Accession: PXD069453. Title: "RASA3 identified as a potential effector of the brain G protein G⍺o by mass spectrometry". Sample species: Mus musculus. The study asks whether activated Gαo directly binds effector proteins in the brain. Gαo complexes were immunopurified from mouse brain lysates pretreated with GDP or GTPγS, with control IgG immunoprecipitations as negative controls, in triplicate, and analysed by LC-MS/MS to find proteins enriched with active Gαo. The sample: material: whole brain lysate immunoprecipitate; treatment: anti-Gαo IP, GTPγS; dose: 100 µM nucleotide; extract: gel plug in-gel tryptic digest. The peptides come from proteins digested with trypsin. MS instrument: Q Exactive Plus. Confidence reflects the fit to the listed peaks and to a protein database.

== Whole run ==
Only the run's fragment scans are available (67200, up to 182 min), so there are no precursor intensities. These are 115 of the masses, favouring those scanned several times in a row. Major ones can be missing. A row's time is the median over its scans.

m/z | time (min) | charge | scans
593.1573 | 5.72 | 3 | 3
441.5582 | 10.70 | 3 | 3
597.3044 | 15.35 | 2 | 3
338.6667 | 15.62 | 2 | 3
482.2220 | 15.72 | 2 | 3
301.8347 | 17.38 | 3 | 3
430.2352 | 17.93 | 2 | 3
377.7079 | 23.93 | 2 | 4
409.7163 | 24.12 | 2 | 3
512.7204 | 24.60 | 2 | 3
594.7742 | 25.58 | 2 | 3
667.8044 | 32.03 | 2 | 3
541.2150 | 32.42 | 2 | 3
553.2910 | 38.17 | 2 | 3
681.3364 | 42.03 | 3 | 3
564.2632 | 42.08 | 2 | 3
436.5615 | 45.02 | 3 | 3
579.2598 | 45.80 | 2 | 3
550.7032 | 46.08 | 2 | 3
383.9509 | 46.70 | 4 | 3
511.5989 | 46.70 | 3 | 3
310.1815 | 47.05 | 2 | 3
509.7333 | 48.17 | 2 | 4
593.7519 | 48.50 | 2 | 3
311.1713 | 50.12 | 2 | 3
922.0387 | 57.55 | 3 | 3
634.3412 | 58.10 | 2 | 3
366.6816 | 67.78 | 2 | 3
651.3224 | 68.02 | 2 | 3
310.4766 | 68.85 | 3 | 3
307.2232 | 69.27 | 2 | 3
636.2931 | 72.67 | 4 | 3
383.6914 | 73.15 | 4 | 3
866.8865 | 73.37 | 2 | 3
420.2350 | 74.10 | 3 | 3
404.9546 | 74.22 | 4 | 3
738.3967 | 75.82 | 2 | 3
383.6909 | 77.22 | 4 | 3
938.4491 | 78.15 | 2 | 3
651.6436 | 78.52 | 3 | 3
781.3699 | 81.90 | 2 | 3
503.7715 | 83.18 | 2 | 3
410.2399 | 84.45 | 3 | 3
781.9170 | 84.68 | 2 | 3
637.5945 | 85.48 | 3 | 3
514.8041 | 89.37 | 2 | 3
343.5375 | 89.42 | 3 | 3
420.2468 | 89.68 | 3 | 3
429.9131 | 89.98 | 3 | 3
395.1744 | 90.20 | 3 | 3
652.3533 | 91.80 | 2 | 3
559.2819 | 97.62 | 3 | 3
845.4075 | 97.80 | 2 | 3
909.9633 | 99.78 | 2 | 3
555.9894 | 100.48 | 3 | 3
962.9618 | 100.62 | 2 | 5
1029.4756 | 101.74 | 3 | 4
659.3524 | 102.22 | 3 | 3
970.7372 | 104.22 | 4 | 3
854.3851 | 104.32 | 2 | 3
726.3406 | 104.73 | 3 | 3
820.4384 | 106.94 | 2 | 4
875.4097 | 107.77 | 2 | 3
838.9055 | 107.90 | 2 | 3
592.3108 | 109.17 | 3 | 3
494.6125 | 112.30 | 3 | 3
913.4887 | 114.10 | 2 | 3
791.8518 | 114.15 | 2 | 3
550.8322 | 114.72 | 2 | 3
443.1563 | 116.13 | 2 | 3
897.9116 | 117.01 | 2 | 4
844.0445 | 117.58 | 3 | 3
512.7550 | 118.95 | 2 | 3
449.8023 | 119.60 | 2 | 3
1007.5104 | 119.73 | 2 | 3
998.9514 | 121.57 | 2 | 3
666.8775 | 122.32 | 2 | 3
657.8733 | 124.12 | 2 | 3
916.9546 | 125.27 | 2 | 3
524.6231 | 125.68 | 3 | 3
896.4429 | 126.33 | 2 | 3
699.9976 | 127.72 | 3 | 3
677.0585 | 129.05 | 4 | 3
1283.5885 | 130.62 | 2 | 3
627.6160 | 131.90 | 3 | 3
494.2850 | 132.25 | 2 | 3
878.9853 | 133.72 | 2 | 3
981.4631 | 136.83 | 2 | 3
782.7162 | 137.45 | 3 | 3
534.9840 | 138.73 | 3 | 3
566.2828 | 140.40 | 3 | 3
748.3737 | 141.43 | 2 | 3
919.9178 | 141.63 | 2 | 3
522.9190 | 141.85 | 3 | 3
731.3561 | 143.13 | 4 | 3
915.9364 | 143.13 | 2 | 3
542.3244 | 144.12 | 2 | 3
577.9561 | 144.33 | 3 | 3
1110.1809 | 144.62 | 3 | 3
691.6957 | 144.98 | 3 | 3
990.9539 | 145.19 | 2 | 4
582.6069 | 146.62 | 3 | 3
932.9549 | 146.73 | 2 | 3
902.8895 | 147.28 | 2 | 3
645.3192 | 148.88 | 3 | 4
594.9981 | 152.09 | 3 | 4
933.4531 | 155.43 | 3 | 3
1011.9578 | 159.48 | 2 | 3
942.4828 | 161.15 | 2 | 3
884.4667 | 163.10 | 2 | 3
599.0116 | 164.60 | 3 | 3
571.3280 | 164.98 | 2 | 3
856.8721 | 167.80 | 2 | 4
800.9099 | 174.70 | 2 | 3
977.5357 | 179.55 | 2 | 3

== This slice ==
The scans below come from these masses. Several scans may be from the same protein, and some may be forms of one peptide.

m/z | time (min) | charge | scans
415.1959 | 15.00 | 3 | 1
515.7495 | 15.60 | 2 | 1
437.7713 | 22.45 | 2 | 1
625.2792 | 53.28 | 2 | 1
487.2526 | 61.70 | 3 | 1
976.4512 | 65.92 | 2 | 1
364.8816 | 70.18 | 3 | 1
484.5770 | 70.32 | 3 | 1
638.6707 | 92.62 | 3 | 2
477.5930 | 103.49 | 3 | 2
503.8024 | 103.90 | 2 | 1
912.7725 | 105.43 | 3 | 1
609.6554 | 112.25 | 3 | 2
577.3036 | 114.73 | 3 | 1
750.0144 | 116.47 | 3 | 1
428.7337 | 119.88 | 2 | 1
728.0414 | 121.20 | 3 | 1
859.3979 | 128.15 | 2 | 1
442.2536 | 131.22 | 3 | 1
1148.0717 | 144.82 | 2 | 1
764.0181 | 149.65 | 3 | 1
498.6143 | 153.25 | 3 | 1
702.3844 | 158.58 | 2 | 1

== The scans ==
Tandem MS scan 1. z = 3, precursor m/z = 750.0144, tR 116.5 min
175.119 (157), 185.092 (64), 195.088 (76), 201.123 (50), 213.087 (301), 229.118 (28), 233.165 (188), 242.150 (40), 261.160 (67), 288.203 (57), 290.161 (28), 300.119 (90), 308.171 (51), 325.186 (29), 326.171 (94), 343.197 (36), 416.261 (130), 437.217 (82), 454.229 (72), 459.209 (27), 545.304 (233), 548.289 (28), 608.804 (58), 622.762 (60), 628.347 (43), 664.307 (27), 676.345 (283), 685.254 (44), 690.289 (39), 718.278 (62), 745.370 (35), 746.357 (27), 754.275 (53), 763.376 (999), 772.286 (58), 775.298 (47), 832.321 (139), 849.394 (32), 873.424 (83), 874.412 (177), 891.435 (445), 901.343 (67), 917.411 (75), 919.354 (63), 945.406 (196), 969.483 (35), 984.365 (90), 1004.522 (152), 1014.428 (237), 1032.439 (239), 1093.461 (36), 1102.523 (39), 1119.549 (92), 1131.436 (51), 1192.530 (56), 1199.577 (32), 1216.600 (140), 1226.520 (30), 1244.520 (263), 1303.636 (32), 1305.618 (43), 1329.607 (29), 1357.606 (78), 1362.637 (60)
Peak assignments: 175.119 = y1+ | 185.092 = internal-SP | 195.088 = internal-HG | 201.123 = internal-LS | 213.087 = internal-PD | 229.118 = internal-DL | 233.165 = a2+ | 242.150 = internal-LQ | 261.160 = b2+ | 288.203 = y2+ | 300.119 = internal-SPD | 326.171 = internal-PDL | 416.261 = y3+ | 437.217 = y7-H2O++ | 454.229 = internal-PDLQ | 545.304 = y4+ | 608.804 = y10++ | 622.762 = b11++ | 676.345 = y5+ | 690.289 = a5+ | 718.278 = b5+ | 745.370 = y6-H2O+ | 746.357 = y6-NH3+ | 763.376 = y6+ | 775.298 = b6+ | 832.321 = b7+ | 873.424 = y7-H2O+ | 874.412 = y7-NH3+ | 891.435 = y7+ | 917.411 = a8+ | 945.406 = b8+ | 1004.522 = y8+ | 1014.428 = b9-H2O+ | 1032.439 = b9+ | 1102.523 = y9-NH3+ | 1119.549 = y9+ | 1199.577 = y10-NH3+ | 1216.600 = y10+ | 1226.520 = b11-H2O+ | 1244.520 = b11+ | 1303.636 = y11+ | 1329.607 = a12+ | 1357.606 = b12+
Likeliest peptide: IFC(cam)C(cam)HGGLSPDLQSMEQIR 99%
From: Serine/threonine-protein phosphatase PP1-alpha catalytic subunit (Ppp1ca, P62137) (or a close relative)

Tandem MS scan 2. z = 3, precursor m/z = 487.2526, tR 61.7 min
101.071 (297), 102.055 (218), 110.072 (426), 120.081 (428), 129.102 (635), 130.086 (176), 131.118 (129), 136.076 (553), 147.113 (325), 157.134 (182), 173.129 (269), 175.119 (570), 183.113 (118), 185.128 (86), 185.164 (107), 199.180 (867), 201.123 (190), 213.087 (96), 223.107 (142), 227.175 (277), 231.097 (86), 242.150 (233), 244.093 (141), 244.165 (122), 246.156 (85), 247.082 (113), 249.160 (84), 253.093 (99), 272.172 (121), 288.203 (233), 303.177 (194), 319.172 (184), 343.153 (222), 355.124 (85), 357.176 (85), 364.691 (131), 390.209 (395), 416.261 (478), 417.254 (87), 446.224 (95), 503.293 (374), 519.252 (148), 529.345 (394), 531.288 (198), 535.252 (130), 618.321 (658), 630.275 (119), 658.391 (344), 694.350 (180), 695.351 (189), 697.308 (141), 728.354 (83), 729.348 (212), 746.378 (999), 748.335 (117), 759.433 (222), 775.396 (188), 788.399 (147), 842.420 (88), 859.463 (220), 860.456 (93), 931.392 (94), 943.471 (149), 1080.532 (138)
Peak assignments: 101.071 = imm Q | 102.055 = imm E | 175.119 = y1+ | 303.177 = y2+ | 416.261 = y3+ | 529.345 = y4+ | 630.275 = b5+ | 658.391 = y5+ | 759.433 = y6+ | 931.392 = b8+
Likeliest peptide: KEEDQATEILQR 99%
From: Solute carrier family 2, facilitated glucose transporter member 3 (Slc2a3, P32037)

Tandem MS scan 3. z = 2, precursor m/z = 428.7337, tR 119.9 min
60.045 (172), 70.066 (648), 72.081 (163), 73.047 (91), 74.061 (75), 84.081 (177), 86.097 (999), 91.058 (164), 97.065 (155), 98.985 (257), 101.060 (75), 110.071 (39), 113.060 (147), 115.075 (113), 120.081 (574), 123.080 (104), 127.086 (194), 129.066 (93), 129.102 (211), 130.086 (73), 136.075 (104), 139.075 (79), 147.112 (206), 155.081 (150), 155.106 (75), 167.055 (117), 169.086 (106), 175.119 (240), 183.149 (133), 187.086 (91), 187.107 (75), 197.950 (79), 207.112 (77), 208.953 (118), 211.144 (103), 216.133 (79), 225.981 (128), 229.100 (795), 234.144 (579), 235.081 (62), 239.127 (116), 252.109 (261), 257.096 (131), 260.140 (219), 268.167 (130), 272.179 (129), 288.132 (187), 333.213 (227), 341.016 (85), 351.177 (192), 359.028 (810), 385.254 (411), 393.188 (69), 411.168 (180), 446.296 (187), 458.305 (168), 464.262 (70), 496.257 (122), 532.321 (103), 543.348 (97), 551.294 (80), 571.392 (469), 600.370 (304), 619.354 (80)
Peak assignments: 60.045 = imm S | 70.066 = imm P | 72.081 = imm V | 84.081 = imm K-NH3 | 86.097 = imm L/I | 129.102 = y1-H2O+ | 130.086 = y1-NH3+ | 147.112 = y1+ | 216.133 = y2-H2O+ | 229.100 = a2+ | 234.144 = y2+ | 257.096 = b2+ | 268.167 = internal-LGP | 272.179 = y5++ | 333.213 = y3+ | 411.168 = b4+ | 446.296 = y4+ | 543.348 = y5+ | 600.370 = y6+
Likeliest peptide: C(pyrocam)LGPLVSK 75%
From: Cullin-associated NEDD8-dissociated protein 1 (Cand1, Q6ZQ38), if the peptide is right

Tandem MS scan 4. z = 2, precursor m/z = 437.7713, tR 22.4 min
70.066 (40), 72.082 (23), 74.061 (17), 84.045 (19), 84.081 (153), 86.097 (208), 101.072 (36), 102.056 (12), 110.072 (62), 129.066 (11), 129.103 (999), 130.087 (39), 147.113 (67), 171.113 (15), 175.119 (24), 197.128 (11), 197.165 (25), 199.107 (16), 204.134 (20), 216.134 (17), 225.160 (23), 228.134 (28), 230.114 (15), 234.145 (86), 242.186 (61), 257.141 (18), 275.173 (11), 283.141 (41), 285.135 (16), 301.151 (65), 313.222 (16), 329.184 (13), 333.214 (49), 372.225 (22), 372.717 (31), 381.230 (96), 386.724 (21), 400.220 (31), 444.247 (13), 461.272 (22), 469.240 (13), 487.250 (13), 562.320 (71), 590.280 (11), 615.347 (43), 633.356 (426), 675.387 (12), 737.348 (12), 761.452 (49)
Peak assignments: 72.082 = imm V | 74.061 = imm T | 84.045 = imm Q-NH3 | 84.081 = imm K-NH3 | 86.097 = imm L/I | 101.072 = imm Q | 129.103 = y1-H2O+ | 130.087 = y1-NH3+ | 147.113 = y1+ | 216.134 = y2-H2O+ | 225.160 = b2-NH3+ | 228.134 = internal-QV | 230.114 = internal-TQ | 234.145 = y2+ | 242.186 = b2+ | 283.141 = internal-ATQ-H2O | 301.151 = internal-ATQ | 313.222 = b3+ | 329.184 = internal-TQV | 333.214 = y3+ | 372.225 = y7-H2O++ | 372.717 = y7-NH3++ | 381.230 = y7++ | 400.220 = internal-ATQV | 444.247 = y4-NH3+ | 461.272 = y4+ | 562.320 = y5+ | 615.347 = y6-H2O+ | 633.356 = y6+ | 761.452 = y7+
Likeliest peptide: LKATQVSK 90%
From: Gelsolin (Gsn, P13020)

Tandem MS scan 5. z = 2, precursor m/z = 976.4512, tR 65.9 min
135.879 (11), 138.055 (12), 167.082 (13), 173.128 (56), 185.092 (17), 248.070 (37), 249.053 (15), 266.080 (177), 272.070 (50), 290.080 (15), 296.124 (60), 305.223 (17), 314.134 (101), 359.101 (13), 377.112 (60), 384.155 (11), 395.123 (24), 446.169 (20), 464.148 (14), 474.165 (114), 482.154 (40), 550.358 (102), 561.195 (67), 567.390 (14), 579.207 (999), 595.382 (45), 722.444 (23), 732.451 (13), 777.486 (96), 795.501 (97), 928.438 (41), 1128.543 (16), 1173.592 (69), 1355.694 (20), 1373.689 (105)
Peak assignments: nothing assigned
Likeliest peptide: no reliable match

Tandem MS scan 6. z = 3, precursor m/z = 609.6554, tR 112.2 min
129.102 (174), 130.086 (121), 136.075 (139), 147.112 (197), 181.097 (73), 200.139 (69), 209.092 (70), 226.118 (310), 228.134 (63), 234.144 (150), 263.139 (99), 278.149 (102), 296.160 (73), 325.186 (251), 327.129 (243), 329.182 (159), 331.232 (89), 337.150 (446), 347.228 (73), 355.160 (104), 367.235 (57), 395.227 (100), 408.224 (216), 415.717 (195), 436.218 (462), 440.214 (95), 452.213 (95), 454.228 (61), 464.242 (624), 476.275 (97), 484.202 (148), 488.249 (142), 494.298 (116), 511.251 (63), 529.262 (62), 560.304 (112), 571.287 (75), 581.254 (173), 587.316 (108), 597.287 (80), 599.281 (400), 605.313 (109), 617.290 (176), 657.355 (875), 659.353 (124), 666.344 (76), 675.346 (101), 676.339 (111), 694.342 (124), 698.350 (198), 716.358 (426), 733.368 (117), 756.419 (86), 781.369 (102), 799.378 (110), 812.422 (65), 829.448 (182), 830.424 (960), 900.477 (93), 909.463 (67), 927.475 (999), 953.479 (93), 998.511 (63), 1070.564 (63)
Peak assignments: 129.102 = b2++ | 130.086 = y1-NH3+ | 136.075 = imm Y | 147.112 = y1+ | 347.228 = y3+ | 476.275 = y4+ | 605.313 = y5+
Likeliest peptide: KKYFQDLLDAEESLK 90%
From: Basic domain/leucine zipper transcription factor (Gnptab, Q61340)

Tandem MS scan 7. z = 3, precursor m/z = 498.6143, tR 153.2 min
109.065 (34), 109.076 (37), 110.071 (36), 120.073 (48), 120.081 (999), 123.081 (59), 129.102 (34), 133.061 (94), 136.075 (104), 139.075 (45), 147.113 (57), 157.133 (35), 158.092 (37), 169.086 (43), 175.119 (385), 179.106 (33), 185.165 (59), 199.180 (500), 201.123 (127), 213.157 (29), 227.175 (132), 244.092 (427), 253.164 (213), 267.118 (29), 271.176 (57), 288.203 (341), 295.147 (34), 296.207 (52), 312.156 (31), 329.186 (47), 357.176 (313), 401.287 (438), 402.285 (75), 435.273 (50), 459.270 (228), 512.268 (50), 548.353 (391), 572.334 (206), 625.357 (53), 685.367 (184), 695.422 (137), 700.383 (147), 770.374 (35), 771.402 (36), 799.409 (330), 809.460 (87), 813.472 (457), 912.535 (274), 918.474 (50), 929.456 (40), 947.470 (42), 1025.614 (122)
Peak assignments: 120.081 = imm F | 136.075 = imm Y | 158.092 = y1-NH3+ | 175.119 = y1+ | 199.180 = internal-LL-CO | 227.175 = internal-LL | 244.092 = internal-EN | 271.176 = y2-NH3+ | 288.203 = y2+ | 296.207 = b2+ | 401.287 = y3+ | 459.270 = b3+ | 548.353 = y4+ | 685.367 = b5+ | 695.422 = y5+ | 799.409 = b6+ | 809.460 = y6+ | 929.456 = b7-NH3+
Likeliest peptide: (+26)-IRYPENFFLLR 75%
From: Serine/threonine-protein phosphatase PP1-alpha catalytic subunit (Ppp1ca, P62137), if the peptide is right

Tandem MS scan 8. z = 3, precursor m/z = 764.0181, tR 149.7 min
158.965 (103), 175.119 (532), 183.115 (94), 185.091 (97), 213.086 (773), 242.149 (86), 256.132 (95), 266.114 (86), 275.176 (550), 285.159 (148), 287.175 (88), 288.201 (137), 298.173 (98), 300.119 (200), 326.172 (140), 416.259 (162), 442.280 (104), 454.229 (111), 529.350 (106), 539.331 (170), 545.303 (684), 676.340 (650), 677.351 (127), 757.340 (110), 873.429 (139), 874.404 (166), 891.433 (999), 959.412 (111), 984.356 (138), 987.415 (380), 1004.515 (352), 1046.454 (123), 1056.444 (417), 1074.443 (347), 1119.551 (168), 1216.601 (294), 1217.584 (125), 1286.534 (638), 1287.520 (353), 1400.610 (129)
Compared with scan 1, the neutral mass is about 42.01 Da heavier. Recurring here: scan 1's y2+, y3+, y4+, y5+, y7+, y8+, y9+ and y10+. Moved by the same mass: scan 1's b8+ to 987.415, b9+ to 1074.443, b11+ to 1286.534.
Peak assignments: 175.119 = y1+ | 185.091 = internal-SP | 213.086 = internal-PD | 242.149 = internal-LQ | 275.176 = a2+ | 285.159 = b2-H2O+ | 288.201 = y2+ | 298.173 = internal-LSP | 300.119 = internal-SPD | 326.172 = internal-PDL | 416.259 = y3+ | 454.229 = internal-PDLQ | 545.303 = y4+ | 676.340 = y5+ | 873.429 = y7-H2O+ | 874.404 = y7-NH3+ | 891.433 = y7+ | 987.415 = b8+ | 1004.515 = y8+ | 1046.454 = a9+ | 1056.444 = b9-H2O+ | 1074.443 = b9+ | 1119.551 = y9+ | 1216.601 = y10+ | 1286.534 = b11+
Likeliest peptide: (ac)-IFC(cam)C(cam)HGGLSPDLQSMEQIR 70%
From: Serine/threonine-protein phosphatase PP1-alpha catalytic subunit (Ppp1ca, P62137) (or a close relative), if the peptide is right

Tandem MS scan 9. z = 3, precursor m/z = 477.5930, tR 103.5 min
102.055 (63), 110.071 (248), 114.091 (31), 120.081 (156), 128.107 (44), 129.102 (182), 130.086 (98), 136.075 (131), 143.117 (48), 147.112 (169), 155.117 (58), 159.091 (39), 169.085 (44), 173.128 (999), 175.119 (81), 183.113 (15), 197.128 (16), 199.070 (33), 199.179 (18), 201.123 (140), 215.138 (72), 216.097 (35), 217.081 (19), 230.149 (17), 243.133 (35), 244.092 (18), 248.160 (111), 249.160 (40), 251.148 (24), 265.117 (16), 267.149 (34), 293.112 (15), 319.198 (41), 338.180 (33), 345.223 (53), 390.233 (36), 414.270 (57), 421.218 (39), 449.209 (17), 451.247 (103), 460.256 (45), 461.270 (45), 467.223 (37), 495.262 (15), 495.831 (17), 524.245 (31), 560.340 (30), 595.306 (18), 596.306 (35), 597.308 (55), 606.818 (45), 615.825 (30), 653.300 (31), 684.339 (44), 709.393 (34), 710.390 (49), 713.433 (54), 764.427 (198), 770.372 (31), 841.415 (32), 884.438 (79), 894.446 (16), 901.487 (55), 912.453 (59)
Peak assignments: 102.055 = imm E | 110.071 = imm H | 120.081 = imm F | 129.102 = y1-H2O+ | 130.086 = y1-NH3+ | 147.112 = y1+ | 173.128 = a2+ | 183.113 = b2-H2O+ | 199.070 = internal-ES-H2O | 201.123 = b2+ | 215.138 = internal-LE-CO | 217.081 = internal-ES | 230.149 = y2-H2O+ | 243.133 = internal-LE | 248.160 = y2+ | 251.148 = internal-LH | 319.198 = y3+ | 338.180 = internal-SLH | 390.233 = y4+ | 451.247 = y9++ | 461.270 = y5+ | 467.223 = internal-ESLH | 560.340 = y6+ | 606.818 = y12-H2O++ | 615.825 = y12++ | 764.427 = y8+ | 901.487 = y9+
Likeliest peptide: SLESLHGFVAAATK 99%
From: Plectin (Plec, Q9QXS1)

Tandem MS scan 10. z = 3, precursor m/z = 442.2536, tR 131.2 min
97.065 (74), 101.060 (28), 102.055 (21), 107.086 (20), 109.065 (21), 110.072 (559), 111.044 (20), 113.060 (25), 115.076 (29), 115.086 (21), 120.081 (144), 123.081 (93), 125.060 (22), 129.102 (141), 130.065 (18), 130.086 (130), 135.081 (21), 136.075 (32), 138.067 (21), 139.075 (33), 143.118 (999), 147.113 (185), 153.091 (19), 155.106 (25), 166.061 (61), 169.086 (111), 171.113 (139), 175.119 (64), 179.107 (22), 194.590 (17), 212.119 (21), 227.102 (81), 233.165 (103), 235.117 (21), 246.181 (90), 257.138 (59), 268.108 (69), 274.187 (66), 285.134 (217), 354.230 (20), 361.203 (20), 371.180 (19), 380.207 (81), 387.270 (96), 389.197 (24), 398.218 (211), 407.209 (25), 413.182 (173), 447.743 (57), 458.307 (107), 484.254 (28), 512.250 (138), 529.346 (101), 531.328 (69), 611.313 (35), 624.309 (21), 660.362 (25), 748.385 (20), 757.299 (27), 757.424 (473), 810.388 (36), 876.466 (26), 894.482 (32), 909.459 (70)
Peak assignments: 102.055 = imm E | 110.072 = imm H | 120.081 = imm F | 129.102 = y1-H2O+ | 130.086 = y1-NH3+ | 143.118 = a2+ | 147.113 = y1+ | 171.113 = b2+ | 227.102 = internal-PE | 235.117 = internal-HP | 246.181 = y2+ | 257.138 = internal-FH-CO | 285.134 = internal-FH | 398.218 = internal-LFH | 413.182 = internal-PEW | 447.743 = y7++ | 512.250 = internal-PEWV | 531.328 = y4+ | 611.313 = internal-PEWVV | 757.424 = y6+ | 876.466 = y7-H2O+ | 894.482 = y7+
Likeliest peptide: GLLFHPEWVVK 99%
From: Transportin-2 (Tnpo2, Q99LG2)

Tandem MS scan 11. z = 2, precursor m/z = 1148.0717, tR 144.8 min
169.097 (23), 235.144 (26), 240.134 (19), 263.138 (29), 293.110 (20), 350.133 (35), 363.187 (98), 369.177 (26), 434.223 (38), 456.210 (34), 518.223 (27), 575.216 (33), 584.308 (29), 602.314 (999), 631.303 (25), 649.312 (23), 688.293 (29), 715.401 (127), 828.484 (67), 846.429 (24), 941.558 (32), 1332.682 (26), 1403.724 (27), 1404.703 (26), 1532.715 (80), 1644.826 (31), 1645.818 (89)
Peak assignments: nothing assigned
Likeliest peptide: none found
Part of the spectrum fits: VYEGSILEADC(cam)DILIPAASEK/2 at m/z 1147.07, with 263.138 = b2+ | 363.187 = y3+ | 434.223 = y4+ | 602.314 = y6+ | 715.401 = y7+ | 828.484 = y8+ | 1644.826 = y15+

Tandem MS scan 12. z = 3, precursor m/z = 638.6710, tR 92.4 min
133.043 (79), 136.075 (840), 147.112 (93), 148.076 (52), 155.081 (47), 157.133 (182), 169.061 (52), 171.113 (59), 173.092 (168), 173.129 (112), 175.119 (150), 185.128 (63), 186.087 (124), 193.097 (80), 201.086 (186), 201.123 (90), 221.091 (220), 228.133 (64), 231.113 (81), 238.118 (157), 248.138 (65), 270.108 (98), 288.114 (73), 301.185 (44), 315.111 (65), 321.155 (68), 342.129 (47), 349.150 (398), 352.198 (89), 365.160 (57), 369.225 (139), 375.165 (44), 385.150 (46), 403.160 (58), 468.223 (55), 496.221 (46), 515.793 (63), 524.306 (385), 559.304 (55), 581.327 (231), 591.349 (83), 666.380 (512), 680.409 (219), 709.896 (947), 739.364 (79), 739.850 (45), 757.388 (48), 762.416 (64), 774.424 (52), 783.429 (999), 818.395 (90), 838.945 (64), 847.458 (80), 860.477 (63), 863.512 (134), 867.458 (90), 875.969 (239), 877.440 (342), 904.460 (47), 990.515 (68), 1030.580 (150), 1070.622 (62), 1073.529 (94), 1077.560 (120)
Peak assignments: 136.075 = imm Y | 155.081 = internal-PG | 171.113 = internal-GL | 175.119 = y1+ | 186.087 = internal-GQ | 193.097 = a2+ | 221.091 = b2+ | 228.133 = internal-LN | 321.155 = a3+ | 349.150 = b3+ | 352.198 = y3-NH3+ | 369.225 = y3+ | 468.223 = a4+ | 496.221 = b4+ | 515.793 = y10-NH3++ | 524.306 = y10++ | 581.327 = y11++ | 666.380 = y13++ | 680.409 = y6+ | 709.896 = y14++ | 774.424 = y15-H2O++ | 783.429 = y15++ | 838.945 = y16-NH3++ | 847.458 = y16++ | 867.458 = y17-NH3++ | 875.969 = y17++ | 1030.580 = y10-NH3+
Likeliest peptide: YGQFSGLNPGGRPITPPR 99%
From: Serine/threonine-protein phosphatase PP1-alpha catalytic subunit (Ppp1ca, P62137)

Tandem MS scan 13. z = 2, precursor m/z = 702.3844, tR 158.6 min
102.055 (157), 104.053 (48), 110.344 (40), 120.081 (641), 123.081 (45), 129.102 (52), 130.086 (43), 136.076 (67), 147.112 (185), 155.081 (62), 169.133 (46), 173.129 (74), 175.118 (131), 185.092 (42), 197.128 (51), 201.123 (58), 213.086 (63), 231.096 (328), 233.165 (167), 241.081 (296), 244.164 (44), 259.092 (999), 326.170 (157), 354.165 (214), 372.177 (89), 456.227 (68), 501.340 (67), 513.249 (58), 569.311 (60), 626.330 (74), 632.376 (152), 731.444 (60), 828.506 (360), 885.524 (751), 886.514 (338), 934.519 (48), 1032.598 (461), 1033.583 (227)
Peak assignments: 102.055 = a1+ | 104.053 = imm M | 120.081 = imm F | 129.102 = y1-H2O+ | 130.086 = y1-NH3+ | 147.112 = y1+ | 155.081 = internal-GP | 169.133 = internal-PV-CO | 197.128 = internal-PV | 231.096 = a2+ | 241.081 = b2-H2O+ | 259.092 = b2+ | 354.165 = b3-H2O+ | 372.177 = b3+ | 456.227 = internal-PVMQ | 501.340 = y4+ | 569.311 = internal-PVMQI | 632.376 = y5+ | 731.444 = y6+ | 828.506 = y7+ | 885.524 = y8+ | 1032.598 = y9+
Likeliest peptide: EEIFGPVMQILK 99%
From: Aldehyde dehydrogenase, mitochondrial (Aldh2, P47738)

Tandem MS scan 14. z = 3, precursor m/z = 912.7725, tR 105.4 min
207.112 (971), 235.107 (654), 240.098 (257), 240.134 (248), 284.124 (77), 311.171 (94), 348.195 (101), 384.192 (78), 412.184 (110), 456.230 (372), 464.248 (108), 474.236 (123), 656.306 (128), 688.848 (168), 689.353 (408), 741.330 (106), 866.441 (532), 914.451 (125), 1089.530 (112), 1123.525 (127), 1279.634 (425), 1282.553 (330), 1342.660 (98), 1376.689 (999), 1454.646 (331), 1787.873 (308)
Peak assignments: 207.112 = a2+ | 235.107 = b2+ | 240.134 = internal-PAA | 284.124 = internal-PAD | 348.195 = b3+ | 412.184 = internal-PADQ | 456.230 = y4+ | 474.236 = b5-H2O+ | 656.306 = y6+ | 688.848 = y13++ | 866.441 = y8+ | 1279.634 = y12+ | 1376.689 = y13+ | 1787.873 = y17+
Likeliest peptide: SFLGSPAAMSPADQPPSTQPLAEGSHR 90%
From: Calmodulin-regulated spectrin-associated protein 1 (Camsap1, A2AHC3)

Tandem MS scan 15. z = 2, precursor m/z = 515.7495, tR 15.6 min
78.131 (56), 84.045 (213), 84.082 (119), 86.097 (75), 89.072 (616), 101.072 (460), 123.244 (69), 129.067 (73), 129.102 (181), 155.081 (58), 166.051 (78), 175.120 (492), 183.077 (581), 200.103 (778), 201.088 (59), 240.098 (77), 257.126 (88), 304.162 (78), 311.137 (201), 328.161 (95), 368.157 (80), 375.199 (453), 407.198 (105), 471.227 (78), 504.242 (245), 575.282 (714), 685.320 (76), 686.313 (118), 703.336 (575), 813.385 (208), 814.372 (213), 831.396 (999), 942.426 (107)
Peak assignments: 84.045 = imm E-H2O | 101.072 = imm Q | 175.120 = y1+ | 183.077 = b2-NH3+ | 200.103 = b2+ | 201.088 = internal-AE | 257.126 = internal-QQ | 304.162 = y2+ | 311.137 = b3-NH3+ | 328.161 = b3+ | 375.199 = y3+ | 407.198 = y7-H2O++ | 471.227 = y8-H2O++ | 504.242 = y4+ | 575.282 = y5+ | 686.313 = y6-NH3+ | 703.336 = y6+ | 813.385 = y7-H2O+ | 814.372 = y7-NH3+ | 831.396 = y7+ | 942.426 = y8-NH3+
Likeliest peptide: AQQQAEAER 99%
From: Plectin (Plec, Q9QXS1)

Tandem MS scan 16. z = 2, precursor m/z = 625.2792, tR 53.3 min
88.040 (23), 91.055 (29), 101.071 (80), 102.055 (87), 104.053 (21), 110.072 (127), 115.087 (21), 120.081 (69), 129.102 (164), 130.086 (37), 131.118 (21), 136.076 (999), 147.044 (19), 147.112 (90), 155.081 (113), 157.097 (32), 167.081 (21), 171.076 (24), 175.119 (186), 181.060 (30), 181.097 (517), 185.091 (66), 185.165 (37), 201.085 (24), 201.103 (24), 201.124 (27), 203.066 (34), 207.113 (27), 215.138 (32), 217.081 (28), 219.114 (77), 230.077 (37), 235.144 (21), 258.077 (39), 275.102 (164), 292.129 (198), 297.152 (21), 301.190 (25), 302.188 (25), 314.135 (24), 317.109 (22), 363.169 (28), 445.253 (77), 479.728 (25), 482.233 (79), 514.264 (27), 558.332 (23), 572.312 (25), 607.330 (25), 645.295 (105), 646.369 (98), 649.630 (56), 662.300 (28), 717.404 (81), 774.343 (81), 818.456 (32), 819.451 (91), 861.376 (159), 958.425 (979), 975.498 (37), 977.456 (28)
Peak assignments: 101.071 = imm Q | 102.055 = imm E | 136.076 = imm Y | 157.097 = internal-PS-CO | 167.081 = internal-PS-H2O | 175.119 = y1+ | 185.091 = internal-PS | 217.081 = internal-SE | 275.102 = b2-NH3+ | 292.129 = b2+ | 314.135 = internal-PSE | 482.233 = y4+ | 645.295 = y5+ | 774.343 = y6+ | 861.376 = y7+ | 958.425 = y8+
Likeliest peptide: YQPSEYGSYR 99%
From: Sodium-dependent proline transporter (Slc6a7, Q6PGE7)

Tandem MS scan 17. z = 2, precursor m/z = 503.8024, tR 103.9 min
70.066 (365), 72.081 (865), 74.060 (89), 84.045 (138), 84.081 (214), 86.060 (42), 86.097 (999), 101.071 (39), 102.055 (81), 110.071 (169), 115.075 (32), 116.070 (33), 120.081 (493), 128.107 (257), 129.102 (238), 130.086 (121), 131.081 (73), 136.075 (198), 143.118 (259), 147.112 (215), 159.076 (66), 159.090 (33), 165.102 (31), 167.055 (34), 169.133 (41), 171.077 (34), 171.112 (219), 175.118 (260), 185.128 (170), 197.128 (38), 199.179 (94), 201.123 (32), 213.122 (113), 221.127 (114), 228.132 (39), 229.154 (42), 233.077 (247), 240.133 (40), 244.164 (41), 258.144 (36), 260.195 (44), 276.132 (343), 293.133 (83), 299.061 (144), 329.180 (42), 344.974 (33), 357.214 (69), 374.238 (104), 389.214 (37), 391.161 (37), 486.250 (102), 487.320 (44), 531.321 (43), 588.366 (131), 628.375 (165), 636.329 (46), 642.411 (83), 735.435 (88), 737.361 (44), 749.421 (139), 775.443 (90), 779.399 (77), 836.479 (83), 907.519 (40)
Peak assignments: 72.081 = imm V | 74.060 = imm T | 84.081 = imm K-NH3 | 86.097 = imm L/I | 120.081 = imm F | 129.102 = y1-H2O+ | 130.086 = y1-NH3+ | 143.118 = a2+ | 147.112 = y1+ | 171.112 = b2+ | 228.132 = internal-IN | 244.164 = y4++ | 260.195 = y2+ | 329.180 = internal-TIN | 357.214 = y3-NH3+ | 374.238 = y3+ | 487.320 = y4+ | 588.366 = y5+ | 735.435 = y6+ | 836.479 = y7+ | 907.519 = y8+
Likeliest peptide: VATFTINIK 99%
From: Trafficking protein particle complex subunit 9 (Trappc9, Q3U0M1)

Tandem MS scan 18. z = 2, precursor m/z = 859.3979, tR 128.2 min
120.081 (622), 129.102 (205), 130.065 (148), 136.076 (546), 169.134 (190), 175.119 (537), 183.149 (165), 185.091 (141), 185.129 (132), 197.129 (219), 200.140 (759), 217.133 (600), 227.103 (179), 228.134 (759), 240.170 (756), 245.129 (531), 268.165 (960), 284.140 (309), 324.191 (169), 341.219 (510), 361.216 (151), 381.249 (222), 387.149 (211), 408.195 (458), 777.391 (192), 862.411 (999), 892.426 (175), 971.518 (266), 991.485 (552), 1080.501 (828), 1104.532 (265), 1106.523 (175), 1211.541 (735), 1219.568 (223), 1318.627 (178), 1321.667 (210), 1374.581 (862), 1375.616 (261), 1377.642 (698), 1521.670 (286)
Peak assignments: 120.081 = imm F | 136.076 = imm Y | 169.134 = a2+ | 175.119 = y1+ | 197.129 = b2+ | 408.195 = internal-PFY | 777.391 = y6+ | 892.426 = y7+ | 1080.501 = y9+ | 1211.541 = y10+ | 1521.670 = y12+
Likeliest peptide: VPFYMSTDC(cam)ESILR 99%
From: MAP/microtubule affinity-regulating kinase 4 (Mark4, Q8CIP4)

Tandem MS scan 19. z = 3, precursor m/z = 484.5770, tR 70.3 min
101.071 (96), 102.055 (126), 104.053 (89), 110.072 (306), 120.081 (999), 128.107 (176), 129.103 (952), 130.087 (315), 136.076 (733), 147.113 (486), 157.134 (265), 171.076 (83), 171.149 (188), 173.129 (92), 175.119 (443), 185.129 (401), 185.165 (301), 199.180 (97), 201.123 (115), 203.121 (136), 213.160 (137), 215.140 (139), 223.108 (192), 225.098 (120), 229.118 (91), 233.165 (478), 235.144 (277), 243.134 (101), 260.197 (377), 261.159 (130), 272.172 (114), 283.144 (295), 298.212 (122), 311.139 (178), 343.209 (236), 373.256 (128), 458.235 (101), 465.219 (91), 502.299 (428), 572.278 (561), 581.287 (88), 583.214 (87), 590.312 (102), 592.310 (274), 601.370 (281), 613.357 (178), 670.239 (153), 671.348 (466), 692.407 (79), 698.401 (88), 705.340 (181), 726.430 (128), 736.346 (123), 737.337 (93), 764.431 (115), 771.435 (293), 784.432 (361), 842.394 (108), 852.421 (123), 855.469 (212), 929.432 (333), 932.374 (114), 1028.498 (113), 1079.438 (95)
Peak assignments: 101.071 = imm Q | 110.072 = imm H | 120.081 = imm F | 129.103 = y1-H2O+ | 130.087 = y1-NH3+ | 136.076 = imm Y | 147.113 = y1+ | 233.165 = a2+ | 260.197 = y2+ | 261.159 = b2+ | 465.219 = y8++ | 590.312 = y5+ | 592.310 = b5-H2O+ | 705.340 = y6+ | 842.394 = y7+ | 929.432 = y8+ | 1028.498 = y9+
Likeliest peptide: IFYVSHDSQDLK 99%
From: Carboxyl-terminal PDZ ligand of neuronal nitric oxide synthase protein (Nos1ap, Q9D3A8)

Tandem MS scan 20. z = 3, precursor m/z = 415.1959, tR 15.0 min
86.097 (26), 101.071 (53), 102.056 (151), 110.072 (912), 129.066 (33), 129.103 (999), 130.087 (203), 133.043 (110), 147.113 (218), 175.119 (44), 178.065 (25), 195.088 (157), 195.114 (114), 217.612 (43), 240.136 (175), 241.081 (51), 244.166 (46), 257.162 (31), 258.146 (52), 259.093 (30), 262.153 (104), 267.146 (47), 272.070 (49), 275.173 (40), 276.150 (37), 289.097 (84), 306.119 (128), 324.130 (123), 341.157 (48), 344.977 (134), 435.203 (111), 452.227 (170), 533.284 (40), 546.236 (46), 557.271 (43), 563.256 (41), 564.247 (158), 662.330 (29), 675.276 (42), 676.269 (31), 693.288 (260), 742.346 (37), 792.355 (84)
Peak assignments: 101.071 = imm Q | 102.056 = imm E | 110.072 = imm H | 129.103 = y1-H2O+ | 130.087 = y1-NH3+ | 133.043 = imm C(cam) | 147.113 = y1+ | 195.088 = b2+ | 217.612 = b4-H2O++ | 241.081 = internal-EE-H2O | 257.162 = y2-H2O+ | 258.146 = y2-NH3+ | 259.093 = internal-EE | 267.146 = b5-H2O++ | 275.173 = y2+ | 276.150 = b5++ | 289.097 = internal-C(cam)Q | 306.119 = b3-H2O+ | 324.130 = b3+ | 435.203 = y3+ | 452.227 = b4+ | 533.284 = b5-H2O+ | 546.236 = y4-H2O+ | 564.247 = y4+ | 662.330 = b6-H2O+ | 675.276 = y5-H2O+ | 676.269 = y5-NH3+ | 693.288 = y5+ | 792.355 = y6+
Likeliest peptide: HGEKVEEC(cam)QK 99%
From: Plectin (Plec, Q9QXS1)

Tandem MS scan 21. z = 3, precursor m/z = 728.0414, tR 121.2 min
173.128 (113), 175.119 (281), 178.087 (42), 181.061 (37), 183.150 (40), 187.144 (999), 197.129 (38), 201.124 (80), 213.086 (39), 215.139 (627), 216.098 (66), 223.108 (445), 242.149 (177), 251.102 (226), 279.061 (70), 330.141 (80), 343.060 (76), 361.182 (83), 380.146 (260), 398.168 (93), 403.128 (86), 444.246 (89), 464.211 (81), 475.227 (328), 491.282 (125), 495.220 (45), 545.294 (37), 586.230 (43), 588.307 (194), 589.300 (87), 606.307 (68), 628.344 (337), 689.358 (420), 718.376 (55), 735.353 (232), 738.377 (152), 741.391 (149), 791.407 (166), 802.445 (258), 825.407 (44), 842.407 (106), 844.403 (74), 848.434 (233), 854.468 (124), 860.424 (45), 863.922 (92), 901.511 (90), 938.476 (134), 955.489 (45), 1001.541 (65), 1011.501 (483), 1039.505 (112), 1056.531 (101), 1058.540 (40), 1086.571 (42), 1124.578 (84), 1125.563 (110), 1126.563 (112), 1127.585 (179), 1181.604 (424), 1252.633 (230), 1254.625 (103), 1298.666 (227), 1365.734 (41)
Peak assignments: 187.144 = a2+ | 197.129 = b2-H2O+ | 215.139 = b2+ | 242.149 = internal-LAG | 330.141 = internal-QGSG | 491.282 = y4+ | 588.307 = y5-H2O+ | 606.307 = y5+ | 735.353 = y6+ | 848.434 = y7+ | 863.922 = y16++ | 1011.501 = y8+ | 1058.540 = b11+ | 1124.578 = y9+ | 1181.604 = y10+ | 1252.633 = y11+ | 1365.734 = y12+
Likeliest peptide: TLLQGSGC(cam)LAGIYLEDSKEK 99%
From: Plectin (Plec, Q9QXS1)

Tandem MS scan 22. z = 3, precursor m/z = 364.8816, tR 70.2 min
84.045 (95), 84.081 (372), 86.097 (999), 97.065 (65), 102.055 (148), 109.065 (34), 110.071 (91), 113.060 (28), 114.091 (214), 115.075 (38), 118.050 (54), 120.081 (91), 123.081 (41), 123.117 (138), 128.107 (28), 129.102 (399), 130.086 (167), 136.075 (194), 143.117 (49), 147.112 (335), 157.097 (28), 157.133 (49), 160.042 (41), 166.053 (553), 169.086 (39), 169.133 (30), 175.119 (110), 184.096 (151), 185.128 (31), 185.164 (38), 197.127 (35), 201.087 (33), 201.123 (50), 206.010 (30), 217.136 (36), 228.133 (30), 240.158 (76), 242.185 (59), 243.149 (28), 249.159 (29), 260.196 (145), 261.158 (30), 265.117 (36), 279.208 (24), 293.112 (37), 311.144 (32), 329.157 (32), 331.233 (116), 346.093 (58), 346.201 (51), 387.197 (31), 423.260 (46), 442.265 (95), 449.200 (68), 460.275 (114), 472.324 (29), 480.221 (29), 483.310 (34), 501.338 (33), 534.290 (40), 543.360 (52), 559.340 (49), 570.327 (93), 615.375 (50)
Peak assignments: 84.045 = imm E-H2O | 84.081 = imm K-NH3 | 86.097 = imm L/I | 102.055 = imm E | 129.102 = y1-H2O+ | 130.086 = y1-NH3+ | 136.075 = imm Y | 147.112 = y1+ | 242.185 = b2+ | 260.196 = y2+ | 331.233 = y3+ | 442.265 = y4-H2O+ | 460.275 = y4+ | 534.290 = b4+ | 559.340 = y5+
Likeliest peptide: LKYEVEALK 99%
From: Nuclear distribution protein nudE-like 1 (Ndel1, Q9ERR1)

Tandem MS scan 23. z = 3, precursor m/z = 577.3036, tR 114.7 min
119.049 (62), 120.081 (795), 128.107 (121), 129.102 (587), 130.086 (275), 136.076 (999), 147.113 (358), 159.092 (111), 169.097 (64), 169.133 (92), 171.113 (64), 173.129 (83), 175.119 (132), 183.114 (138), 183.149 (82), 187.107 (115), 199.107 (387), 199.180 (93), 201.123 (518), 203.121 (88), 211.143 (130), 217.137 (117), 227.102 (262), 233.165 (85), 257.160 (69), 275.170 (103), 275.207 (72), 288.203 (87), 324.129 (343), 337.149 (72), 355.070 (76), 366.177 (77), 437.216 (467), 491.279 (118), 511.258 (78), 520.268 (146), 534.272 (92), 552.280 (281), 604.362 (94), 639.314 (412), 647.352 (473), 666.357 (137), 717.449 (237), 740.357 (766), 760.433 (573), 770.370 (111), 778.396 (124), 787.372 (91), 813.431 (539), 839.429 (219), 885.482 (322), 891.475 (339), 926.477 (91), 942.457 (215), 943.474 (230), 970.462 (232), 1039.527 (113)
Peak assignments: 129.102 = y1-H2O+ | 130.086 = y1-NH3+ | 136.076 = imm Y | 147.113 = y1+ | 173.129 = internal-VT-CO | 183.114 = internal-VT-H2O | 183.149 = internal-IP-CO | 201.123 = internal-VT | 211.143 = internal-IP | 257.160 = y2-H2O+ | 275.170 = y2+ | 324.129 = b3+ | 366.177 = internal-HDI | 437.216 = b4+ | 534.272 = b5+ | 552.280 = y5+ | 639.314 = y6+ | 647.352 = b6+ | 740.357 = y7+ | 760.433 = b7+ | 839.429 = y8+ | 891.475 = b8+ | 970.462 = y9+
Likeliest peptide: AHDIPILMVTSGGYQK 99%
From: Histone deacetylase 11 (Hdac11, Q91WA3)

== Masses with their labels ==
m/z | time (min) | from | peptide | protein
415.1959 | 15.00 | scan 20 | HGEKVEEC(cam)QK | Plec
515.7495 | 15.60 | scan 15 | AQQQAEAER | Plec
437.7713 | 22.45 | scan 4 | LKATQVSK | Gsn
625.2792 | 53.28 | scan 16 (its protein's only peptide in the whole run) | YQPSEYGSYR | Slc6a7 (rests on one peptide)
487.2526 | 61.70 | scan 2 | KEEDQATEILQR | Slc2a3
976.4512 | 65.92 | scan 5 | unknown | -
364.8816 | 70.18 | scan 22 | LKYEVEALK | Ndel1
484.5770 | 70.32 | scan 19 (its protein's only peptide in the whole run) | IFYVSHDSQDLK | Nos1ap (rests on one peptide)
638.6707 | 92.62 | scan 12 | YGQFSGLNPGGRPITPPR | Ppp1ca
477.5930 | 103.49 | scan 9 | SLESLHGFVAAATK | Plec
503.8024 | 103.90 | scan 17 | VATFTINIK | Trappc9
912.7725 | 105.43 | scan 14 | SFLGSPAAMSPADQPPSTQPLAEGSHR | Camsap1
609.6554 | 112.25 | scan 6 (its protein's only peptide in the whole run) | KKYFQDLLDAEESLK | Gnptab (rests on one peptide)
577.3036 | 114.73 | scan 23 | AHDIPILMVTSGGYQK | Hdac11
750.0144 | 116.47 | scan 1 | IFC(cam)C(cam)HGGLSPDLQSMEQIR | Ppp1ca (or a close relative)
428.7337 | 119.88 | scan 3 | C(pyrocam)LGPLVSK (uncertain) | Cand1, if the peptide is right
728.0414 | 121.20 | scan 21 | TLLQGSGC(cam)LAGIYLEDSKEK | Plec
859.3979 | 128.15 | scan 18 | VPFYMSTDC(cam)ESILR | Mark4
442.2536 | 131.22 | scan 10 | GLLFHPEWVVK | Tnpo2
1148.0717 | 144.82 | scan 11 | unknown | -
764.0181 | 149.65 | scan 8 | (ac)-IFC(cam)C(cam)HGGLSPDLQSMEQIR (uncertain) | Ppp1ca (or a close relative), if the peptide is right
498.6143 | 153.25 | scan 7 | (+26)-IRYPENFFLLR (uncertain) | Ppp1ca, if the peptide is right
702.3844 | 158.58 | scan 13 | EEIFGPVMQILK | Aldh2

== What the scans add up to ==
- Scans 1 and 12: 2 peptides of Serine/threonine-protein phosphatase PP1-alpha catalytic subunit (Ppp1ca, P62137). These scans cover residues 169-187 and 306-323 of its 330 residues. 1 of the peptides could also come from a close relative. Scans 7 and 8 may belong here too.
- Scans 9, 15, 20 and 21: 4 peptides of Plectin (Plec, Q9QXS1). These scans cover residues 759-772, 1406-1415, 1759-1767 and 3493-3512 of its 4691 residues.